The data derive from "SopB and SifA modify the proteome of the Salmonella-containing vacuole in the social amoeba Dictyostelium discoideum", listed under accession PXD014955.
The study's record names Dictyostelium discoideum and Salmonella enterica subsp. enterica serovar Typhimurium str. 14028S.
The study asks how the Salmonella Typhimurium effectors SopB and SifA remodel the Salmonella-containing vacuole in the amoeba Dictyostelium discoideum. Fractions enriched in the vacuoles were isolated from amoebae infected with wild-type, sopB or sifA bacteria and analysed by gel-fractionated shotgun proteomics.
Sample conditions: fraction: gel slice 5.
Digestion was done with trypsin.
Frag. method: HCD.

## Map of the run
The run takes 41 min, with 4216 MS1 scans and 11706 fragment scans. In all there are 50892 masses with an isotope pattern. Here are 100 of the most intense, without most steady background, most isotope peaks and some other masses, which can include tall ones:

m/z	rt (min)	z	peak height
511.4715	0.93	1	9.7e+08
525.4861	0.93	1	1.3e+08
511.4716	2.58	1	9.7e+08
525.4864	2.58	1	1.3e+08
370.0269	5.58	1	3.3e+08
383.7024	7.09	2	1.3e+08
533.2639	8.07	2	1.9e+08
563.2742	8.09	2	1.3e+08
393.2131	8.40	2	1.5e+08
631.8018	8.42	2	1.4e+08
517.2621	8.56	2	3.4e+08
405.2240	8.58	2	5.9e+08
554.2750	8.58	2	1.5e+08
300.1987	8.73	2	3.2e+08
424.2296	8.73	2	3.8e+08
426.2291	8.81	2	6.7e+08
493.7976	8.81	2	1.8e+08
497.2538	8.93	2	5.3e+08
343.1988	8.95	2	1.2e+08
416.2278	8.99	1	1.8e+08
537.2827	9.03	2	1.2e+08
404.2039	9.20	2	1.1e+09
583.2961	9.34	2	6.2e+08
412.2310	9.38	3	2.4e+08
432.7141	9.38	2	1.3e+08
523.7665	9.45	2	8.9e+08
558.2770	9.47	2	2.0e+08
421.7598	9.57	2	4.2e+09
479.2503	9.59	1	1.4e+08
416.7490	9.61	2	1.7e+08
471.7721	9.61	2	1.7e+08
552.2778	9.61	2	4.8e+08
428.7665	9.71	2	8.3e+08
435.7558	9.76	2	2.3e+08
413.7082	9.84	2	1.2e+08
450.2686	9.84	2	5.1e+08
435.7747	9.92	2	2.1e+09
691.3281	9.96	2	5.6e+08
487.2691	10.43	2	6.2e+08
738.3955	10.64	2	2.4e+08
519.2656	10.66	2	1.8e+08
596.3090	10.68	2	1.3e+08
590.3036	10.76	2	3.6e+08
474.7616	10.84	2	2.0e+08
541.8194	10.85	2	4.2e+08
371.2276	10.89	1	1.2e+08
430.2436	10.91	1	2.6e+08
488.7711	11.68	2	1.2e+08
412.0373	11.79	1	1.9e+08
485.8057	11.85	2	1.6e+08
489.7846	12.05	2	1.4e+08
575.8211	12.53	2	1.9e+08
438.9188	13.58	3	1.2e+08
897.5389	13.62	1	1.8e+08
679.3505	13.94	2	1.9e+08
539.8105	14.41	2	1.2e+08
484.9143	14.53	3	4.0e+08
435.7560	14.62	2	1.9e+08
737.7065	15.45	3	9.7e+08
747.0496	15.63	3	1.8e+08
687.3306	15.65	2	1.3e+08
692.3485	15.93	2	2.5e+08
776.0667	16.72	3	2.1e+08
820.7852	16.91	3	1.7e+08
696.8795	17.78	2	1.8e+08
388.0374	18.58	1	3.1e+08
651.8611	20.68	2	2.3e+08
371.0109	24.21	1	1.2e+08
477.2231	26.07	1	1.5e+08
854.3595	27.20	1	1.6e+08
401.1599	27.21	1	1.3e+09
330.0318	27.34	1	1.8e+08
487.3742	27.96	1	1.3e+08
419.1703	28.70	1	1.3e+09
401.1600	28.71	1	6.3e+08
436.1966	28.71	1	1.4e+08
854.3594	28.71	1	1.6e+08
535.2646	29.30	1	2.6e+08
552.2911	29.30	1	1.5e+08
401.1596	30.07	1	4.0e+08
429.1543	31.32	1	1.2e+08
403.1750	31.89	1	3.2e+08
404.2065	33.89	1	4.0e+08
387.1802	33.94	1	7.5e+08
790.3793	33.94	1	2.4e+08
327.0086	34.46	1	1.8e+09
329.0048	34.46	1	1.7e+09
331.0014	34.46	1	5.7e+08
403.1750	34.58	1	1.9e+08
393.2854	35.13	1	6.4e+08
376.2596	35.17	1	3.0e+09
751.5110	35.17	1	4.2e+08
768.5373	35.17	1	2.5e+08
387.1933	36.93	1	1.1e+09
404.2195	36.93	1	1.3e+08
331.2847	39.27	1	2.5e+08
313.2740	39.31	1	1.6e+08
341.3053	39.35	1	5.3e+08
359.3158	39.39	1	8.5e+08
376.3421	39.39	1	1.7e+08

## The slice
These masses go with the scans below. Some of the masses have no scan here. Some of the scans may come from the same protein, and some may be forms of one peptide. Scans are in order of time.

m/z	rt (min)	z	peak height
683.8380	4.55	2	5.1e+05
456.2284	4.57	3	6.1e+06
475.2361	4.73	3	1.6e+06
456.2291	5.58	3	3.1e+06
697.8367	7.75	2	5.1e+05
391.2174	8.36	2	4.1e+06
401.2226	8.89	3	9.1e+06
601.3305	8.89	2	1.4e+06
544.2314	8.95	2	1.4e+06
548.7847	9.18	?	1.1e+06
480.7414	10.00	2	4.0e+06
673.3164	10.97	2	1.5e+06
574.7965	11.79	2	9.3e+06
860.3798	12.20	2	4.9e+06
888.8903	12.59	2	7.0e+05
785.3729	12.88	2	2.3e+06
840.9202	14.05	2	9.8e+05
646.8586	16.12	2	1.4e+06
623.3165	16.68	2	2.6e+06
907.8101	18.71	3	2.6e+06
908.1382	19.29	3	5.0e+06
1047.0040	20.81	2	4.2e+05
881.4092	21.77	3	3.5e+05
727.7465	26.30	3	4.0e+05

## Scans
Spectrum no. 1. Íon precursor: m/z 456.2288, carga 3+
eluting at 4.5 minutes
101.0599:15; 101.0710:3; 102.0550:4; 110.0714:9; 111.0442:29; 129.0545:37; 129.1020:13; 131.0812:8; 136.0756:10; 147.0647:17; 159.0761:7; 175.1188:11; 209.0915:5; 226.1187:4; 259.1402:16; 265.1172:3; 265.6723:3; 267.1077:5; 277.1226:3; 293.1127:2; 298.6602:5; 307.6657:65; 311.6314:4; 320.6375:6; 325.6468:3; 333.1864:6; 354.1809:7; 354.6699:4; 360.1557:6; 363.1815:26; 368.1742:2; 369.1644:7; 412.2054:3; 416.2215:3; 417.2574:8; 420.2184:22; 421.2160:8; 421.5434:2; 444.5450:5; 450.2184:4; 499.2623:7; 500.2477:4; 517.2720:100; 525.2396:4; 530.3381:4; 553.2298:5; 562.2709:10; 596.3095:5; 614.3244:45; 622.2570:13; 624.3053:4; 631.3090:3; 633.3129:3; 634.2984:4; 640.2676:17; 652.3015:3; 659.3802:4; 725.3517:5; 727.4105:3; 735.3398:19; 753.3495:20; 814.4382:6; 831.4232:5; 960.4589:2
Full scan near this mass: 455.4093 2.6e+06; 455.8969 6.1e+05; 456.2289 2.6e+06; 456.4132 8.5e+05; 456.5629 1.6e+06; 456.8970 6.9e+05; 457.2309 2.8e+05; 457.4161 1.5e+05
Peaks accounted for:
Imm-Q: 101.0710
Imm-E: 102.0550
Imm-H: 110.0714
a2: 131.0812
b2: 159.0761
y1: 175.1188
y5 2+: 259.1402
int EH: 267.1077
b5 2+: 277.1226
y6-H2O 2+: 298.6602
y6 2+: 307.6657
b6-H2O 2+: 311.6314
b6 2+: 320.6375
y3: 333.1864
b7-H2O 2+: 368.1742
y4: 420.2184
precursor-H2O 3+: 450.2184
y5-H2O: 499.2623
y5-NH3: 500.2477
y5: 517.2720
a5: 525.2396
b5: 553.2298
y6-H2O: 596.3095
y6: 614.3244
b6-H2O: 622.2570
y12-H2O 2+: 624.3053
y12 2+: 633.3129
b6: 640.2676
a7: 725.3517
y7: 727.4105
b7-H2O: 735.3398
b7: 753.3495
y8: 814.4382
Proposed peptide: TGQEHSLPPSGTR
Estimated confidence: 99%
Lower-ranked matches: -
Source protein: Extracellular superoxide dismutase [Cu-Zn] 3 (sodC, Q54RQ1)

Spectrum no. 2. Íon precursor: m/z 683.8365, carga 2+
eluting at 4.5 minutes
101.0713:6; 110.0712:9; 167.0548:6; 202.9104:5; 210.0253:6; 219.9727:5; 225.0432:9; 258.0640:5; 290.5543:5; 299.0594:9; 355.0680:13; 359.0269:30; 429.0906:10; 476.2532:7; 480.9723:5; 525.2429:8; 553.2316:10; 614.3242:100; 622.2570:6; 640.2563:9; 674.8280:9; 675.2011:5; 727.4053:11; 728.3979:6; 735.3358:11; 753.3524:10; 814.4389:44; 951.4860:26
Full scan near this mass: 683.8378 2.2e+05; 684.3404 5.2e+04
Same neutral mass as scan 1, in a different charge state and at about the same time. Shared peaks include scan 1's b5, b6, b7, y6, y7 and y8.
Peaks accounted for:
Imm-Q: 101.0713
Imm-H: 110.0712
y9 2+: 476.2532
a5: 525.2429
b5: 553.2316
y6: 614.3242
b6-H2O: 622.2570
b6: 640.2563
precursor-H2O 2+: 674.8280
y7: 727.4053
b7-H2O: 735.3358
b7: 753.3524
y8: 814.4389
y9: 951.4860
Proposed peptide: TGQEHSLPPSGTR
Estimated confidence: 90%
Lower-ranked matches: -
Source protein: Extracellular superoxide dismutase [Cu-Zn] 3 (sodC, Q54RQ1)

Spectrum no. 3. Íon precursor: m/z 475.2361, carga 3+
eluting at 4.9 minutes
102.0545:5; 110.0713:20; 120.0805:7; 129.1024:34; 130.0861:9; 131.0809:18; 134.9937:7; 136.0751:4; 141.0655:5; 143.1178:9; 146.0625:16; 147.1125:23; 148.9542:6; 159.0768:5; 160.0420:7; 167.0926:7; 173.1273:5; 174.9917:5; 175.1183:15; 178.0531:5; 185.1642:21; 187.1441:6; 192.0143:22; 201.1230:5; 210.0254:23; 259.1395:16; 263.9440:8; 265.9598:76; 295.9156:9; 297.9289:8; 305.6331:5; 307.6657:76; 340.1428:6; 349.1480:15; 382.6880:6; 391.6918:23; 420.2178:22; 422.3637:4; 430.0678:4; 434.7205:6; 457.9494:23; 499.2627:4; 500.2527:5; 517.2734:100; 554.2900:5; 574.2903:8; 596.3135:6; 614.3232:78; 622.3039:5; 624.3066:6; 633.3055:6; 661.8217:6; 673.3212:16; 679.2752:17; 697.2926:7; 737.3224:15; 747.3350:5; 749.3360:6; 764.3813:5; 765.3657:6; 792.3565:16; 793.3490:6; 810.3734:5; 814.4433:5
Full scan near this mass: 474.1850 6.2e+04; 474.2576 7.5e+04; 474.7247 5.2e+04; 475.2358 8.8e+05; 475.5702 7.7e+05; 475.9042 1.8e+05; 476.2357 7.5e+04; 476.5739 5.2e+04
Peaks accounted for:
Imm-E: 102.0545
Imm-H: 110.0713
a2: 131.0809
b2-H2O: 141.0655
b2: 159.0768
int SL-CO: 173.1273
y1: 175.1183
int SL: 201.1230
y5 2+: 259.1395
b5 2+: 305.6331
y6 2+: 307.6657
b6-H2O 2+: 340.1428
b6 2+: 349.1480
y4: 420.2178
y5-H2O: 499.2627
y5-NH3: 500.2527
y5: 517.2734
y6-H2O: 596.3135
y6: 614.3232
y11-H2O 2+: 624.3066
y11 2+: 633.3055
y12 2+: 661.8217
b6-H2O: 679.2752
b6: 697.2926
b7-H2O: 792.3565
b7-NH3: 793.3490
b7: 810.3734
y8: 814.4433
Proposed peptide: TGQEH(cam)SLPPSGTR
Estimated confidence: 40%
Lower-ranked matches: TGQE(cam)HSLPPSGTR (30%)
Source protein: Extracellular superoxide dismutase [Cu-Zn] 3 (sodC, Q54RQ1), if the peptide is right

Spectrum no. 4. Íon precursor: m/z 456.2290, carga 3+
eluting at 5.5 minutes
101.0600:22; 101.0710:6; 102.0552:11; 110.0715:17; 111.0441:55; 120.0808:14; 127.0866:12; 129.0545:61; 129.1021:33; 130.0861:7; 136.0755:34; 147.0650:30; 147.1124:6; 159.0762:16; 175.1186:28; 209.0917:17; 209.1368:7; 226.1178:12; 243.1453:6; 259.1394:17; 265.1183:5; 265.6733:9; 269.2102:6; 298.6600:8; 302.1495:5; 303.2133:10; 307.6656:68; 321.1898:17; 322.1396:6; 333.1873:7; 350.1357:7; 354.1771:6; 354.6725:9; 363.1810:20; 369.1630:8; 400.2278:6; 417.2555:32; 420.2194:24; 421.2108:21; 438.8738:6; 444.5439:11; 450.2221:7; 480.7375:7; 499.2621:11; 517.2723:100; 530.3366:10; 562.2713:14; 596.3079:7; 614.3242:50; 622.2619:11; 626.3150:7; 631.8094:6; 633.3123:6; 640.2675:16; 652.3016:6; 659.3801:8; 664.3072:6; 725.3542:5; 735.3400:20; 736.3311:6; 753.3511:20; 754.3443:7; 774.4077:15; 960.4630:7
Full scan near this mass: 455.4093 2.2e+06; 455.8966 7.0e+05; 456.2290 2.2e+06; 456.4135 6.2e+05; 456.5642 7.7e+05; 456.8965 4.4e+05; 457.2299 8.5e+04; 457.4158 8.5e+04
The same precursor as scan 1. The peaks in common include scan 1's y1, y3, y4, y5, y5 2+, y6, y6 2+ and y12 2+.
Peaks accounted for:
Imm-Q: 101.0710
Imm-E: 102.0552
Imm-H: 110.0715
b2: 159.0762
y1: 175.1186
y5 2+: 259.1394
y6-H2O 2+: 298.6600
y6 2+: 307.6656
y3: 333.1873
y4: 420.2194
precursor-H2O 3+: 450.2221
y5-H2O: 499.2621
y5: 517.2723
y6-H2O: 596.3079
y6: 614.3242
b6-H2O: 622.2619
y12 2+: 633.3123
b6: 640.2675
a7: 725.3542
b7-H2O: 735.3400
b7-NH3: 736.3311
b7: 753.3511
Proposed peptide: TGQEHSLPPSGTR
Estimated confidence: 99%
Lower-ranked matches: -
Source protein: Extracellular superoxide dismutase [Cu-Zn] 3 (sodC, Q54RQ1)

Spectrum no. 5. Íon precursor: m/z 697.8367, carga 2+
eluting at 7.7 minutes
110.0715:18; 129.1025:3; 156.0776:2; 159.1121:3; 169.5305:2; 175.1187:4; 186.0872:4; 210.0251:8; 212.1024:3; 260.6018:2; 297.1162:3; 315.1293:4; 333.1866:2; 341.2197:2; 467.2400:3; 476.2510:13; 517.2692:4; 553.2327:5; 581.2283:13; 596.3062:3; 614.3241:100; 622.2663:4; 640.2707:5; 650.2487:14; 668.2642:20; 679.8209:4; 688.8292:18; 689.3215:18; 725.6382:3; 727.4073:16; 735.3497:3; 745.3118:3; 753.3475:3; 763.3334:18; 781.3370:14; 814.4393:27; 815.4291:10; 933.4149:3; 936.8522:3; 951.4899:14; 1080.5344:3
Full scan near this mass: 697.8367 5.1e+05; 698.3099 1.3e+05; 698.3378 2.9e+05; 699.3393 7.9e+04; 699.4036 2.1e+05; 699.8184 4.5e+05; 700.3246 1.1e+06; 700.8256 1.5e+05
Relative to scan 4, the neutral mass is about 27.99 Da heavier. Shared peaks include scan 4's y1, y3, y5 and y6. Moved by the same mass: scan 4's b6 to 668.2642, b7 to 781.3370.
Peaks accounted for:
Imm-H: 110.0715
y1: 175.1187
int GQ: 186.0872
b3-H2O: 297.1162
b3: 315.1293
y3: 333.1866
y9-H2O 2+: 467.2400
y9 2+: 476.2510
y5: 517.2692
a5: 553.2327
b5: 581.2283
y6-H2O: 596.3062
y6: 614.3241
b6-H2O: 650.2487
b6: 668.2642
precursor-H2O 2+: 688.8292
precursor-NH3 2+: 689.3215
y7: 727.4073
a7: 753.3475
b7-H2O: 763.3334
b7: 781.3370
y8: 814.4393
y9: 951.4899
y10: 1080.5344
Proposed peptide: (fo)-TGQEHSLPPSGTR
Estimated confidence: 80%
Lower-ranked matches: T(fo)GQEHSLPPSGTR (5%)
Source protein: Extracellular superoxide dismutase [Cu-Zn] 3 (sodC, Q54RQ1)

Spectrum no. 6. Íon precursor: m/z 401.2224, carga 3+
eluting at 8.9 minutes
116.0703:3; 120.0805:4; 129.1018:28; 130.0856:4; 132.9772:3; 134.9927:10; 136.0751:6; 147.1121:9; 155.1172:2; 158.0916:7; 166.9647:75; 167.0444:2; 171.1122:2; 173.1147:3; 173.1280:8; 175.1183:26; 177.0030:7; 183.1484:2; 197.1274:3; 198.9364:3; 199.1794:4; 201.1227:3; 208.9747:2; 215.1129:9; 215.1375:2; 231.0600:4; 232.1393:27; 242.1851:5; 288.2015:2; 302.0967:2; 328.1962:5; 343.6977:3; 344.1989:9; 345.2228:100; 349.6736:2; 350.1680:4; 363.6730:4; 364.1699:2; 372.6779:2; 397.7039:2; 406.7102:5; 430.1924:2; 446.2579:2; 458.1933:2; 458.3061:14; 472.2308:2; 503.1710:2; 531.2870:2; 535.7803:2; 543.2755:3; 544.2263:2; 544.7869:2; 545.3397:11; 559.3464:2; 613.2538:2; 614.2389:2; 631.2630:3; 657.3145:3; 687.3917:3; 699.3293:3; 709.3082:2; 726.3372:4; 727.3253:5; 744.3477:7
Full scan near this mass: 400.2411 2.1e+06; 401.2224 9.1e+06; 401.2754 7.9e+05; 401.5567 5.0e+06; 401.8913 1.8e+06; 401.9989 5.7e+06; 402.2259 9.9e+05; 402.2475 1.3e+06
Peaks accounted for:
y1-NH3: 158.0916
int IG: 171.1122
y3 2+: 173.1147
int SI-CO: 173.1280
y1: 175.1183
int SI: 201.1227
y2-NH3: 215.1129
int DD: 231.0600
y2: 232.1393
b2: 242.1851
int DDA: 302.0967
y3-NH3: 328.1962
y3: 345.2228
b7-H2O 2+: 363.6730
b7 2+: 372.6779
int KDDA: 430.1924
y4: 458.3061
y10-H2O 2+: 535.7803
b5: 543.2755
y10 2+: 544.7869
y5: 545.3397
b6: 657.3145
b7-H2O: 726.3372
b7-NH3: 727.3253
b7: 744.3477
Proposed peptide: IKDDANSIIGR
Estimated confidence: 99%
Lower-ranked matches: -
Source protein: Extracellular superoxide dismutase [Cu-Zn] 3 (sodC, Q54RQ1)

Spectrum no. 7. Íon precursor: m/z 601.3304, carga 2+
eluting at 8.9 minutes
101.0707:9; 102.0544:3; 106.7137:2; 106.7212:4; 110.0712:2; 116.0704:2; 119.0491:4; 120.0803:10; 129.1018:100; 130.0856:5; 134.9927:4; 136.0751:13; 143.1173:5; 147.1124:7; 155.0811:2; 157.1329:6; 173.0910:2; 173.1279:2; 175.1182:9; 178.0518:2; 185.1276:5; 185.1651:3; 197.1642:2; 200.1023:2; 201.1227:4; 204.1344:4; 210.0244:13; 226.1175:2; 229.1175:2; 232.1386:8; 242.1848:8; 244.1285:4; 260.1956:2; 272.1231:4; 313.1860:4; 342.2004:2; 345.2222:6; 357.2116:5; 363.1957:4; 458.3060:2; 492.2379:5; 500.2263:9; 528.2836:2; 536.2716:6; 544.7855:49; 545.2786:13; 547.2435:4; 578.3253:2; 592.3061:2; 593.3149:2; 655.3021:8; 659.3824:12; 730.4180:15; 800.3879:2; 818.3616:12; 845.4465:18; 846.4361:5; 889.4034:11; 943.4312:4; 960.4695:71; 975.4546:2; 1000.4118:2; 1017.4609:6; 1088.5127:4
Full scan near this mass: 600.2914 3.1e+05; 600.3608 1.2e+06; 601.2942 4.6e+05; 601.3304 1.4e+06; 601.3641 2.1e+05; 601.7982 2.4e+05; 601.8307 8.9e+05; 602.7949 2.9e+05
Same neutral mass as scan 6, in a different charge state and at about the same time. The peaks in common include that scan's b2, y1, y2, y3, y4 and y10 2+.
Peaks accounted for:
y1: 175.1182
y2: 232.1386
b2: 242.1848
y3: 345.2222
b3: 357.2116
y4: 458.3060
y10-NH3 2+: 536.2716
y10 2+: 544.7855
y6: 659.3824
y7: 730.4180
y8: 845.4465
y9: 960.4695
Proposed peptide: IKDDANSIIGR
Estimated confidence: 99%
Lower-ranked matches: -
Source protein: Extracellular superoxide dismutase [Cu-Zn] 3 (sodC, Q54RQ1)

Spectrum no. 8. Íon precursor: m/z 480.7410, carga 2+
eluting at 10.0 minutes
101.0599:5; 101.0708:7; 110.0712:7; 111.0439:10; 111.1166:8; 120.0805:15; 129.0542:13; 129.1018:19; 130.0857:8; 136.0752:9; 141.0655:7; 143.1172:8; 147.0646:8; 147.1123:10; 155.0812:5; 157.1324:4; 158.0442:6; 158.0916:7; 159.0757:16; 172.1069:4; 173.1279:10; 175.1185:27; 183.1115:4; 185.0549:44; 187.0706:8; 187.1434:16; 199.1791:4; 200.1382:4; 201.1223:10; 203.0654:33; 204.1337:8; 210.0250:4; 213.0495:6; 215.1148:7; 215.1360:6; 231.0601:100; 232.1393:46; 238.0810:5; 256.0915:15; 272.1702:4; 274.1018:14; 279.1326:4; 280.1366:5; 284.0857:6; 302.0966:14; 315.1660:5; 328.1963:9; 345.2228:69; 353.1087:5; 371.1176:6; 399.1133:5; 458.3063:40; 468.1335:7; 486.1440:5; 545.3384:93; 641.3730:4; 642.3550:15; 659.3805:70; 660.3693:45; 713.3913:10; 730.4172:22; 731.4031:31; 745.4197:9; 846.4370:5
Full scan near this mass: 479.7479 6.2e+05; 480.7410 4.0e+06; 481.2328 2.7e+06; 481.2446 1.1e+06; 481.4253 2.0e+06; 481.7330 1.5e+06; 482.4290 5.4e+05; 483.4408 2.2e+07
Compared with scan 6, the neutral mass is about 241.18 Da lighter. Recurring here: scan 6's y1, y2, y3, y4 and y5. Moved by the same mass: that scan's b5 to 302.0966 (b3 here).
Peaks accounted for:
y1-NH3: 158.0916
int DA-CO: 159.0757
int SI-CO: 173.1279
y1: 175.1185
int SI-H2O: 183.1115
int DA: 187.0706
int SI: 201.1223
a2: 203.0654
b2-H2O: 213.0495
y2-NH3: 215.1148
b2: 231.0601
y2: 232.1393
a3: 274.1018
b3-H2O: 284.0857
b3: 302.0966
int NSI: 315.1660
y3-NH3: 328.1963
y3: 345.2228
b4-NH3: 399.1133
y4: 458.3063
b5-NH3: 486.1440
y5: 545.3384
y6-H2O: 641.3730
y6-NH3: 642.3550
y6: 659.3805
y7-NH3: 713.3913
y7: 730.4172
Proposed peptide: DDANSIIGR
Estimated confidence: 99%
Lower-ranked matches: -
Source protein: Extracellular superoxide dismutase [Cu-Zn] 3 (sodC, Q54RQ1)

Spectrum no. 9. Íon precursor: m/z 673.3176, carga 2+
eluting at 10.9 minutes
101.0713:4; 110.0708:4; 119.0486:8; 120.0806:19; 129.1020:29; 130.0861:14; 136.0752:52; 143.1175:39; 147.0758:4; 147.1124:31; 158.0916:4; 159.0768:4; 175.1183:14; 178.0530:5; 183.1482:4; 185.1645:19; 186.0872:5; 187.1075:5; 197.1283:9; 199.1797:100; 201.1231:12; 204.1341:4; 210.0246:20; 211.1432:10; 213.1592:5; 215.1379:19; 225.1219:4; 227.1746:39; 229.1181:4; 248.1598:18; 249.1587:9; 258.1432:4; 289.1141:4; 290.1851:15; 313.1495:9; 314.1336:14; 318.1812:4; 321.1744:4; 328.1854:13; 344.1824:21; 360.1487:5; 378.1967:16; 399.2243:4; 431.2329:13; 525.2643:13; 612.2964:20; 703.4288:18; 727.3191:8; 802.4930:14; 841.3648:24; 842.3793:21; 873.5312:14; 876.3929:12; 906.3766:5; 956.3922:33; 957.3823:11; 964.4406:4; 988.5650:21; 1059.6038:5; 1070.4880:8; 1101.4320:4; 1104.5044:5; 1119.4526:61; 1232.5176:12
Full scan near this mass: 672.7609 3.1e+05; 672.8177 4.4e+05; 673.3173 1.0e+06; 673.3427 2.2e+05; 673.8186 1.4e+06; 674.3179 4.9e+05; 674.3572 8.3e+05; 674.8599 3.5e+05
Peaks accounted for:
Imm-F: 120.0806
y1-H2O: 129.1020
y1-NH3: 130.0861
Imm-Y: 136.0752
y1: 147.1124
a2: 199.1797
b2: 227.1746
y3: 321.1744
y4: 378.1967
y5: 525.2643
y6: 612.2964
y7: 727.3191
y8: 841.3648
y9: 956.3922
y10: 1119.4526
Proposed peptide: ILYDNDSFGSSK
Estimated confidence: 99%
Lower-ranked matches: -
Source protein: Uncharacterized protein (DDB_G0276205, Q552H9)

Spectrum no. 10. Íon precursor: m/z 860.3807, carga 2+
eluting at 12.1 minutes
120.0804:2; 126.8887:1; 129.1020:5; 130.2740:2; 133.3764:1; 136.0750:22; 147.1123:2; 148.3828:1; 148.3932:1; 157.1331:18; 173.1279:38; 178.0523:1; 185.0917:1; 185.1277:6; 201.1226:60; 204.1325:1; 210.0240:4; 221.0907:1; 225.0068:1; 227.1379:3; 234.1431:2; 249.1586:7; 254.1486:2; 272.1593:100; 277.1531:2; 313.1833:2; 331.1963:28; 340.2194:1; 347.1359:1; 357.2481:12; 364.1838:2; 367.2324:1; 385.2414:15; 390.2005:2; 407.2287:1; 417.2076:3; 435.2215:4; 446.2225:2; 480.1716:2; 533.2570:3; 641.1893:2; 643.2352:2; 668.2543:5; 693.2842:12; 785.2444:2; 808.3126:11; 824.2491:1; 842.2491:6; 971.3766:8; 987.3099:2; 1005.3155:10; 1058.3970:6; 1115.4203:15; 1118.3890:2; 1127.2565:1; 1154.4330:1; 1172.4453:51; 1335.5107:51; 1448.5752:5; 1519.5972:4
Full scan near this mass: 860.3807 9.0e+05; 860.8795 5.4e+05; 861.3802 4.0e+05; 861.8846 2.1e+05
Peaks accounted for:
y1-H2O: 129.1020
Imm-Y: 136.0750
y1: 147.1123
int IA-CO: 157.1331
a2: 173.1279
int PS: 185.0917
int IA: 185.1277
b2: 201.1226
int YG: 221.0907
y2: 234.1431
int IY-CO: 249.1586
b3-H2O: 254.1486
b3: 272.1593
int IY: 277.1531
y3-H2O: 313.1833
y3: 331.1963
a4: 357.2481
b4-H2O: 367.2324
b4: 385.2414
y4: 446.2225
y5: 533.2570
y12 2+: 668.2543
y6: 693.2842
y7: 808.3126
y8: 971.3766
y9: 1058.3970
y10: 1115.4203
y11-H2O: 1154.4330
y11: 1172.4453
y12: 1335.5107
y13: 1448.5752
Proposed peptide: SIAIYGGSYDC(cam)SDPSK
Estimated confidence: 99%
Lower-ranked matches: -
Source protein: Extracellular superoxide dismutase [Cu-Zn] 3 (sodC, Q54RQ1)

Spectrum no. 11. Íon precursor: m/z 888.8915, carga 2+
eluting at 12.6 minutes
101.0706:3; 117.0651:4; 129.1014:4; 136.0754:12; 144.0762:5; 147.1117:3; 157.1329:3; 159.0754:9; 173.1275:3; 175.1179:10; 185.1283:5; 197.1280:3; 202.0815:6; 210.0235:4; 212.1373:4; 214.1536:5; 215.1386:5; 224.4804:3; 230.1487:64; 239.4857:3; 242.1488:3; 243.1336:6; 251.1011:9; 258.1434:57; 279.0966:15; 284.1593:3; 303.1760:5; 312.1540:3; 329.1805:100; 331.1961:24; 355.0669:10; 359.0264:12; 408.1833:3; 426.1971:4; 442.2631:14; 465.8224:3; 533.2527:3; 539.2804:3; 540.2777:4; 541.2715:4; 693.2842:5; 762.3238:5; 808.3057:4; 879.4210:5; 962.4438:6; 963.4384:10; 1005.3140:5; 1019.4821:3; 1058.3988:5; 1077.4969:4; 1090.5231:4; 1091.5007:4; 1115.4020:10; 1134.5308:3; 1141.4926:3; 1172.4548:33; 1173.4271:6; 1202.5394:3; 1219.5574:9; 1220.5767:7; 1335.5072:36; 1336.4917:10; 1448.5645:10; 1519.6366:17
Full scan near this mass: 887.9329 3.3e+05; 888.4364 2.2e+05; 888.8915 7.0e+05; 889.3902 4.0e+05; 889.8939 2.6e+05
Against scan 10, the neutral mass is about 57.02 Da heavier. The peaks in common include that scan's y1, y3, y5, y6, y7, y9, y11 and y12. Moved by the same mass: that scan's b2 to 258.1434, b3 to 329.1805, b4 to 442.2631.
Peaks accounted for:
a1: 117.0651
y1-H2O: 129.1014
Imm-Y: 136.0754
y1: 147.1117
int IA-CO: 157.1329
int IA: 185.1283
int GGS: 202.0815
a2: 230.1487
int SY: 251.1011
b2: 258.1434
int YD: 279.0966
b3: 329.1805
y3: 331.1961
b4: 442.2631
y5: 533.2527
y6: 693.2842
y7: 808.3057
y9: 1058.3988
y11: 1172.4548
y12: 1335.5072
y14: 1519.6366
Proposed peptide: (cam)-SIAIYGGSYDC(cam)SDPSK
Estimated confidence: 70%
Lower-ranked matches: -
Source protein: Extracellular superoxide dismutase [Cu-Zn] 3 (sodC, Q54RQ1), if the peptide is right

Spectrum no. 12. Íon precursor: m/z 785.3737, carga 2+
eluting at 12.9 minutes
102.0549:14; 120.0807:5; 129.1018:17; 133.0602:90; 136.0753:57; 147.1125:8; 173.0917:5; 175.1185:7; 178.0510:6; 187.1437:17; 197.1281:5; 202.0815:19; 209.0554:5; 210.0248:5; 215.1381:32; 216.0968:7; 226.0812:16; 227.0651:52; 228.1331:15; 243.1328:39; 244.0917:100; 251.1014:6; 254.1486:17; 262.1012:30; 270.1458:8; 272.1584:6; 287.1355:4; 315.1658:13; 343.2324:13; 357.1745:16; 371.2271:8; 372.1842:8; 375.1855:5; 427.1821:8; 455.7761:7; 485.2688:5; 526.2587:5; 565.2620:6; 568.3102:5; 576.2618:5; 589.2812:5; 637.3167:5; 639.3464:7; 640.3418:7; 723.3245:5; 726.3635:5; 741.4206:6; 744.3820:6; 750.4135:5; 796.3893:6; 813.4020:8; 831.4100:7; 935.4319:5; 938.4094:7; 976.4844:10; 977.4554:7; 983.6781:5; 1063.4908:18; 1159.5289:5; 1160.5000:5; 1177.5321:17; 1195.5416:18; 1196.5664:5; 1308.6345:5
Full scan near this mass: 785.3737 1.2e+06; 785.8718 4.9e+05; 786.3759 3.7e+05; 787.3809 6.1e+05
Peaks accounted for:
Imm-E: 102.0549
y1: 133.0602
Imm-Y: 136.0753
int TA: 173.0917
a2: 187.1437
b2-H2O: 197.1281
int SN: 202.0815
b2: 215.1381
int NT: 216.0968
int NL: 228.1331
int LE: 243.1328
y2-H2O: 244.0917
int SY: 251.1014
b3-H2O: 254.1486
y2: 262.1012
b3: 272.1584
int NTA: 287.1355
int VNT: 315.1658
a4: 343.2324
y3-H2O: 357.1745
b4: 371.2271
int TGVN: 372.1842
y3: 375.1855
b5: 485.2688
b6-H2O: 568.3102
y5: 576.2618
b7-H2O: 639.3464
b8-H2O: 726.3635
b8: 744.3820
b9-H2O: 813.4020
b9: 831.4100
b10-NH3: 977.4554
b11-H2O: 1063.4908
b12-H2O: 1177.5321
b12: 1195.5416
b13: 1308.6345
Proposed peptide: LTGVNTASSYSNLEN
Estimated confidence: 99%
Lower-ranked matches: -
Source protein: Extracellular superoxide dismutase [Cu-Zn] 3 (sodC, Q54RQ1)

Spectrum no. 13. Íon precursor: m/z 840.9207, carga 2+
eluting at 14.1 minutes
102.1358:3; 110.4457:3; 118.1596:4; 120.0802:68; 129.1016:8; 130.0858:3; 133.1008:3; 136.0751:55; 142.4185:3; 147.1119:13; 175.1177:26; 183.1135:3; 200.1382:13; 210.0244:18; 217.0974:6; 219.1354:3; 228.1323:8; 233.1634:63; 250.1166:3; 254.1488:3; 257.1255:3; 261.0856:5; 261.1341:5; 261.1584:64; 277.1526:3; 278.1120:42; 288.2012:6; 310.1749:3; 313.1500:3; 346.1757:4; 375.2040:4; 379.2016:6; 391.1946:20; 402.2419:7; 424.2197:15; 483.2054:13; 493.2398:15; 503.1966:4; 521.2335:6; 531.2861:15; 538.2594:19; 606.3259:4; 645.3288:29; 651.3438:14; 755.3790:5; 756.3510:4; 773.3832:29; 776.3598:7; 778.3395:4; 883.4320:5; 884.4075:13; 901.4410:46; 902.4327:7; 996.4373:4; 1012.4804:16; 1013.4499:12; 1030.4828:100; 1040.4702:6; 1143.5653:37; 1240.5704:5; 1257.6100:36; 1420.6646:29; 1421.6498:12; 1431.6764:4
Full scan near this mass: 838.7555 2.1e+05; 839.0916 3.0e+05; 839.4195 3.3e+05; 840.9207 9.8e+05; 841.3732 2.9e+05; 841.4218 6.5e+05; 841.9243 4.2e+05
Peaks accounted for:
Imm-F: 120.0802
Imm-Y: 136.0751
y1: 175.1177
int NI-CO: 200.1382
int NI: 228.1323
a2: 233.1634
int YN-CO: 250.1166
b2: 261.1584
int LY: 277.1526
int YN: 278.1120
y2: 288.2012
int LYN: 391.1946
y3: 402.2419
b3: 424.2197
b4-NH3: 521.2335
y4: 531.2861
b4: 538.2594
y5: 645.3288
b5: 651.3438
y6-H2O: 755.3790
y6-NH3: 756.3510
y6: 773.3832
y7-H2O: 883.4320
y7-NH3: 884.4075
y7: 901.4410
y8-H2O: 1012.4804
y8-NH3: 1013.4499
y8: 1030.4828
y9: 1143.5653
y10-NH3: 1240.5704
y10: 1257.6100
y11: 1420.6646
Proposed peptide: FLYNIEQQNENIR
Estimated confidence: 99%
Lower-ranked matches: -
Source protein: AAA ATPase domain-containing protein (DD8-14, Q58A41)

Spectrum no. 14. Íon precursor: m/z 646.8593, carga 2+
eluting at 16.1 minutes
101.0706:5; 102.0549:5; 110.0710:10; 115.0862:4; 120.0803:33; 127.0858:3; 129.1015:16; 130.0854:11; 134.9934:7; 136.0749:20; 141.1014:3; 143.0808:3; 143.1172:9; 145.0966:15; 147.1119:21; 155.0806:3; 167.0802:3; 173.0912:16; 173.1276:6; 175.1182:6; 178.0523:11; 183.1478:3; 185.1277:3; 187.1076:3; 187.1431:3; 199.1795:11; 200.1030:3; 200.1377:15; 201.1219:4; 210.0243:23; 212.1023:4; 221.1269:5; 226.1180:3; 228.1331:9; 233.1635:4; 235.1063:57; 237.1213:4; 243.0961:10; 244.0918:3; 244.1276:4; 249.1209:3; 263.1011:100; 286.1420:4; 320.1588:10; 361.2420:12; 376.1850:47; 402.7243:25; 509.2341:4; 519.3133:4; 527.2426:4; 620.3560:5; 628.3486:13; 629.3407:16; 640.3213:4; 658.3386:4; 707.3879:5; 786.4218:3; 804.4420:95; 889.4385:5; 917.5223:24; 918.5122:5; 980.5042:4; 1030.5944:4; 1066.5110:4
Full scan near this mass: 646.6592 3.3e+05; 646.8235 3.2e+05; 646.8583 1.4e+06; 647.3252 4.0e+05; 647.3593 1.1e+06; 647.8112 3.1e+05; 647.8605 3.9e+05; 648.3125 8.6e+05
Peaks accounted for:
Imm-F: 120.0803
y1-H2O: 129.1015
y1-NH3: 130.0854
int AT-CO: 145.0966
y1: 147.1119
int AT-H2O: 155.0806
int AT: 173.0912
a2: 235.1063
b2: 263.1011
y3: 361.2420
b3: 376.1850
y8 2+: 402.7243
y5: 519.3133
y6: 620.3560
y7: 707.3879
y8-H2O: 786.4218
y8: 804.4420
y9: 917.5223
Proposed peptide: DFILPSTSATLK
Estimated confidence: 99%
Lower-ranked matches: -
Source protein: FNIP repeat-containing protein (DDB_G0280443, Q54VD2)

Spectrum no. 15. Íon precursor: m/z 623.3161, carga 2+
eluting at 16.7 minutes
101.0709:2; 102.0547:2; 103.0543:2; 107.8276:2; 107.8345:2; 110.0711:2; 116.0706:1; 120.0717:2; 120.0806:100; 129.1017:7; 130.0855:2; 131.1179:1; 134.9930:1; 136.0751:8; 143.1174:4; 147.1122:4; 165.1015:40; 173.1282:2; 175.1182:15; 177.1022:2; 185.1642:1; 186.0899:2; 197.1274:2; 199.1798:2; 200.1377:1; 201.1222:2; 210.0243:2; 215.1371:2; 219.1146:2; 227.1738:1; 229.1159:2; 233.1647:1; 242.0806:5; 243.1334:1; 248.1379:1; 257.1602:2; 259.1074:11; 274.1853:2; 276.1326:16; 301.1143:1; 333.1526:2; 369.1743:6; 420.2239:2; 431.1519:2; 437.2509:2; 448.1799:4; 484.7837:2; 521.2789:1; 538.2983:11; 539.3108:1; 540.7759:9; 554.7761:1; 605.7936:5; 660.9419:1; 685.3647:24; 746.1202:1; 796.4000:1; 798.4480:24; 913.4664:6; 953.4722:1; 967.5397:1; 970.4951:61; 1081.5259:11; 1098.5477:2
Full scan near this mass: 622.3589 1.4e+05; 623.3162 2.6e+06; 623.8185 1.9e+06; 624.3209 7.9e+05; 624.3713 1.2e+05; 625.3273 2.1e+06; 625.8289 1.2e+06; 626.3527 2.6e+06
Peaks accounted for:
Imm-Q: 101.0709
Imm-F: 120.0806
Imm-Y: 136.0751
y1: 175.1182
int DI-CO: 201.1222
int DI: 229.1159
a2: 248.1379
y2-NH3: 257.1602
b2-NH3: 259.1074
y2: 274.1853
b2: 276.1326
int QGD: 301.1143
b3: 333.1526
y3-NH3: 420.2239
b4-NH3: 431.1519
y3: 437.2509
b4: 448.1799
y4: 538.2983
y9-H2O 2+: 540.7759
y5: 685.3647
y6: 798.4480
y7: 913.4664
y8-NH3: 953.4722
y8: 970.4951
y9-NH3: 1081.5259
y9: 1098.5477
Proposed peptide: FQGDIFTYVR
Estimated confidence: 99%
Lower-ranked matches: -
Source protein: Uncharacterized protein (DDB_G0276205, Q552H9)

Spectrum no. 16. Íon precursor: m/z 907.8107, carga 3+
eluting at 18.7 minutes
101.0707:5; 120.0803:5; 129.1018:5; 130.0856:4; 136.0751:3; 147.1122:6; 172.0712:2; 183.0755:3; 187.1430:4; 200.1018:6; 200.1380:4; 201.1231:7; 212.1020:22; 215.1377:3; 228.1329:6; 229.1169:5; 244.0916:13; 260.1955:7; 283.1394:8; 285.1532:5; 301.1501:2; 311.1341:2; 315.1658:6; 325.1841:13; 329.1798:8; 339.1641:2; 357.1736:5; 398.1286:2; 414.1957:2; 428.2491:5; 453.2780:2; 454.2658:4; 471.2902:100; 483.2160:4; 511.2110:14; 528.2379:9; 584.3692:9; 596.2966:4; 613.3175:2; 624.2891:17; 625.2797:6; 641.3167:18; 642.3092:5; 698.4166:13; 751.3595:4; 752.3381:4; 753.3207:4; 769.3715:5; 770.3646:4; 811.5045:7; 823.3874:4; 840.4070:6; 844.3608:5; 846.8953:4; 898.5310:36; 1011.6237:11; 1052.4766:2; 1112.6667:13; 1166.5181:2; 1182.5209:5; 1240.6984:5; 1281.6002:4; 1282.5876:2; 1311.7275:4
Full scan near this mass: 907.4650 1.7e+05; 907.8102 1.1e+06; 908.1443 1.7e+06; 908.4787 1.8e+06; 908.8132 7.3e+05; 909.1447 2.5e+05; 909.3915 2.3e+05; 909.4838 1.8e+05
Peaks accounted for:
a2: 101.0707
y1-H2O: 129.1018
y1-NH3: 130.0856
y1: 147.1122
int GN: 172.0712
int TI-CO: 187.1430
int QA: 200.1018
int NI-CO: 200.1380
int IS: 201.1231
int PN: 212.1020
int TI: 215.1377
int NI: 228.1329
int DI: 229.1169
b3: 244.0916
y2: 260.1955
int AQT-H2O: 283.1394
int IGN: 285.1532
int AQT: 301.1501
int SLN: 315.1658
int NIP: 325.1841
a4: 329.1798
b4-H2O: 339.1641
b4: 357.1736
b5: 414.1957
int ISLN: 428.2491
y4-H2O: 453.2780
y4-NH3: 454.2658
y4: 471.2902
b6-NH3: 511.2110
b6: 528.2379
y5: 584.3692
b7-NH3: 624.2891
b7: 641.3167
y6: 698.4166
b8-H2O: 751.3595
b8: 769.3715
y7: 811.5045
b9-NH3: 823.3874
b9: 840.4070
y8: 898.5310
y9: 1011.6237
y10: 1112.6667
b13: 1182.5209
y11: 1240.6984
b14: 1281.6002
Proposed peptide: AGDIGNIQANGGNVEAQTISLNIPNIK
Estimated confidence: 99%
Lower-ranked matches: -
Source protein: Extracellular superoxide dismutase [Cu-Zn] 3 (sodC, Q54RQ1)

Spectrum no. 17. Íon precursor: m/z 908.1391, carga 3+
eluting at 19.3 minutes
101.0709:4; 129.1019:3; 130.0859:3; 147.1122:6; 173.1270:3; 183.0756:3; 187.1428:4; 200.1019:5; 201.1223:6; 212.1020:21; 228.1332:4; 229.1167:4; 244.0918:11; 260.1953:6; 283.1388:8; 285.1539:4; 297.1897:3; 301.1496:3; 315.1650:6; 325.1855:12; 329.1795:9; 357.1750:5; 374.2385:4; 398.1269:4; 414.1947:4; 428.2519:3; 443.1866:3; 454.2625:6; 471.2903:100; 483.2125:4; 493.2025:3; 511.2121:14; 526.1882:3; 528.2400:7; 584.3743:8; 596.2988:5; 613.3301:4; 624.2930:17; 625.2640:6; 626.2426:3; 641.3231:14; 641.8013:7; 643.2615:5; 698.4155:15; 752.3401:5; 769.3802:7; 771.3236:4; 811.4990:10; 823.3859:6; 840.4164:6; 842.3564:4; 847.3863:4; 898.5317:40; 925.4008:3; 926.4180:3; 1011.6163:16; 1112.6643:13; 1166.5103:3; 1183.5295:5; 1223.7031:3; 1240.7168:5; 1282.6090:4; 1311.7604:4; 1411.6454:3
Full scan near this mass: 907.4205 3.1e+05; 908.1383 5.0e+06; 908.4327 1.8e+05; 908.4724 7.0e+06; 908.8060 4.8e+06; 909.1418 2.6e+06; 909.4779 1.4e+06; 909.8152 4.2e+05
Relative to scan 16, the neutral mass is about 0.99 Da heavier. Shared peaks include that scan's y4, y5, y6, y7, y8, y9, y10 and y11. Shifted by that mass: scan 16's b13 to 1183.5295.
Peaks accounted for:
a2: 101.0709
y1-H2O: 129.1019
y1-NH3: 130.0859
y1: 147.1122
int IS-CO: 173.1270
int QA: 200.1019
int IS: 201.1223
int PN: 212.1020
int NI: 228.1332
int DI: 229.1167
b3: 244.0918
y2: 260.1953
int AQT-H2O: 283.1388
int IGN: 285.1539
int AQT: 301.1496
int SLN: 315.1650
int NIP: 325.1855
a4: 329.1795
b4: 357.1750
y3: 374.2385
b5: 414.1947
int ISLN: 428.2519
y4-NH3: 454.2625
y4: 471.2903
b6-NH3: 511.2121
b6: 528.2400
y5: 584.3743
a7: 613.3301
b7-NH3: 624.2930
b7: 641.3231
y6: 698.4155
b8: 769.3802
y7: 811.4990
b9-NH3: 823.3859
b9: 840.4164
y8: 898.5317
y9: 1011.6163
y10: 1112.6643
b13-NH3: 1166.5103
b13: 1183.5295
y11-NH3: 1223.7031
y11: 1240.7168
y12: 1311.7604
b15: 1411.6454
Proposed peptide: AGDIGNIQAN(deam)GGNVEAQTISLNIPNIK
Estimated confidence: 80%
Lower-ranked matches: AGDIGNIQANGGN(deam)VEAQTISLNIPNIK (15%)
Source protein: Extracellular superoxide dismutase [Cu-Zn] 3 (sodC, Q54RQ1)

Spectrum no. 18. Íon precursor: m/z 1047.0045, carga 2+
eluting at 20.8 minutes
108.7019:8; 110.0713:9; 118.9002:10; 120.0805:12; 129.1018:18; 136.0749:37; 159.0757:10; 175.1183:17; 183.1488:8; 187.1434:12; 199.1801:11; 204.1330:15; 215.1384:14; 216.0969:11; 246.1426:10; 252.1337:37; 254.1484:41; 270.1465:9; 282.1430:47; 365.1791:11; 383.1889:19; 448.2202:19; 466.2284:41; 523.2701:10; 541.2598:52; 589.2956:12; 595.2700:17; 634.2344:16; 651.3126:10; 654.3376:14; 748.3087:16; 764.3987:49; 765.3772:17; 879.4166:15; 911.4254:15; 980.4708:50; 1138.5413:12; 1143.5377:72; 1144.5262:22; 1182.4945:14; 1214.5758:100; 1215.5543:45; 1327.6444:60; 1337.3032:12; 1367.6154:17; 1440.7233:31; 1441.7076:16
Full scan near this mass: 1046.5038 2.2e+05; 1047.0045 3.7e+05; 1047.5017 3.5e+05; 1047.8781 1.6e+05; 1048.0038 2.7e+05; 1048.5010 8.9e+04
Peaks accounted for:
Imm-F: 120.0805
Imm-Y: 136.0749
y1: 175.1183
b2: 216.0969
y4: 523.2701
b6-H2O: 634.2344
y5: 651.3126
b7-NH3: 748.3087
y6: 764.3987
y7: 879.4166
y8: 980.4708
y9: 1143.5377
y10: 1214.5758
y11: 1327.6444
y12: 1440.7233
b13: 1441.7076
Proposed peptide: TNSDAYLLAYTDLQNSFR via the M+1 peak
Estimated confidence: 99%
Lower-ranked matches: -
Source protein: Uncharacterized protein (DDB_G0276205, Q552H9)

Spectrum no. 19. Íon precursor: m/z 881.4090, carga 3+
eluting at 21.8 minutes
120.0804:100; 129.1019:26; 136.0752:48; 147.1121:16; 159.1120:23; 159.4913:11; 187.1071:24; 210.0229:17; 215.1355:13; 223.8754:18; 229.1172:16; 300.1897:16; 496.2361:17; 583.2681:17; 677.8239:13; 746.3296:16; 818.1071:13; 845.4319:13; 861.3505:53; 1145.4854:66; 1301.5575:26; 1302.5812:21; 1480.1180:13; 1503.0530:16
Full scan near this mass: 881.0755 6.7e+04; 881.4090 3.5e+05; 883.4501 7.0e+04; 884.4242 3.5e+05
Peaks accounted for:
Imm-F: 120.0804
y1-H2O: 129.1019
Imm-Y: 136.0752
y1: 147.1121
a2: 159.1120
b2: 187.1071
int TI: 215.1355
int ID: 229.1172
b3: 300.1897
y4: 496.2361
y5: 583.2681
y6: 746.3296
y7: 861.3505
Proposed peptide: SVIGDM(ox)ISFC(cam)TIGVGNIDYSSFDK via the M+1 peak
Estimated confidence: 90%
Lower-ranked matches: -
Source protein: Extracellular superoxide dismutase [Cu-Zn] 3 (sodC, Q54RQ1)

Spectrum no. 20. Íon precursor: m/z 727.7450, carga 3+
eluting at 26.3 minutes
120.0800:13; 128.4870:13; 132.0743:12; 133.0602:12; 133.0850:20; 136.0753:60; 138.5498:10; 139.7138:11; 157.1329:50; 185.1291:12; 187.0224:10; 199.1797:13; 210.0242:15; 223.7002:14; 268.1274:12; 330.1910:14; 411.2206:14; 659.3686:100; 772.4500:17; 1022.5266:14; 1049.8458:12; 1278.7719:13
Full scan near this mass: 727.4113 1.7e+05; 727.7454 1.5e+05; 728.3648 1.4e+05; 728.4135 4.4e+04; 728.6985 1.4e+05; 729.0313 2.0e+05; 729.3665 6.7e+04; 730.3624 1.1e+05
Peaks accounted for:
Imm-Y: 136.0753
a2: 157.1329
b2: 185.1291
y6 2+: 330.1910
y6: 659.3686
y7: 772.4500
Proposed peptide: AIPSSVTYLILSYLPSTINK via the M+1 peak
Estimated confidence: 60%
Lower-ranked matches: -
Source protein: FNIP repeat-containing protein (DDB_G0280443, Q54VD2), if the peptide is right

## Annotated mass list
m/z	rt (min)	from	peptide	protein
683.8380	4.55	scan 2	TGQEHSLPPSGTR	sodC
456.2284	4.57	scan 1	TGQEHSLPPSGTR	sodC
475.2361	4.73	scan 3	TGQEH(cam)SLPPSGTR (only a guess)	sodC, if the peptide is right
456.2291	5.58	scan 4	TGQEHSLPPSGTR	sodC
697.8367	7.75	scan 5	(fo)-TGQEHSLPPSGTR (site uncertain)	sodC
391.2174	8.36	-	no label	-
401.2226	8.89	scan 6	IKDDANSIIGR	sodC
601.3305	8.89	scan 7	IKDDANSIIGR	sodC
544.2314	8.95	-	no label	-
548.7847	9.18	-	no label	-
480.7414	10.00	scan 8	DDANSIIGR	sodC
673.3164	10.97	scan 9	ILYDNDSFGSSK	Uncharacterized protein (Q552H9)
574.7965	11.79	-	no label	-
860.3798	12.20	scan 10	SIAIYGGSYDC(cam)SDPSK	sodC
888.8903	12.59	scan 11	(cam)-SIAIYGGSYDC(cam)SDPSK (uncertain)	sodC, if the peptide is right
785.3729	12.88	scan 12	LTGVNTASSYSNLEN	sodC
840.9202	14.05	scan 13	FLYNIEQQNENIR	DD8-14
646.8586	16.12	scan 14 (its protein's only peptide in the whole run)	DFILPSTSATLK	FNIP repeat-containing protein (Q54VD2) (rests on one peptide)
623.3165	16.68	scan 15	FQGDIFTYVR	Uncharacterized protein (Q552H9)
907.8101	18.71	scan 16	AGDIGNIQANGGNVEAQTISLNIPNIK	sodC
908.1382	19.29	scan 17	AGDIGNIQAN(deam)GGNVEAQTISLNIPNIK (site uncertain)	sodC
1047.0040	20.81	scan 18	TNSDAYLLAYTDLQNSFR via the M+1 peak	Uncharacterized protein (Q552H9)
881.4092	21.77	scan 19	SVIGDM(ox)ISFC(cam)TIGVGNIDYSSFDK via the M+1 peak	sodC
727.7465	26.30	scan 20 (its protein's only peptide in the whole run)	AIPSSVTYLILSYLPSTINK via the M+1 peak (uncertain)	FNIP repeat-containing protein (Q54VD2), if the peptide is right (rests on one peptide)

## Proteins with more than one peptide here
- Scans 1, 2, 4, 5, 6, 7, 8, 10, 12, 16, 17 and 19: 7 peptides of Extracellular superoxide dismutase [Cu-Zn] 3 (sodC, Q54RQ1). These scans cover residues 104-179, 182-196 and 267-279 of its 407 residues. Scans 3 and 11 may belong here too.
- Scans 9, 15 and 18: 3 peptides of Uncharacterized protein (DDB_G0276205, Q552H9). These scans cover residues 75-86, 177-186 and 254-271 of its 499 residues.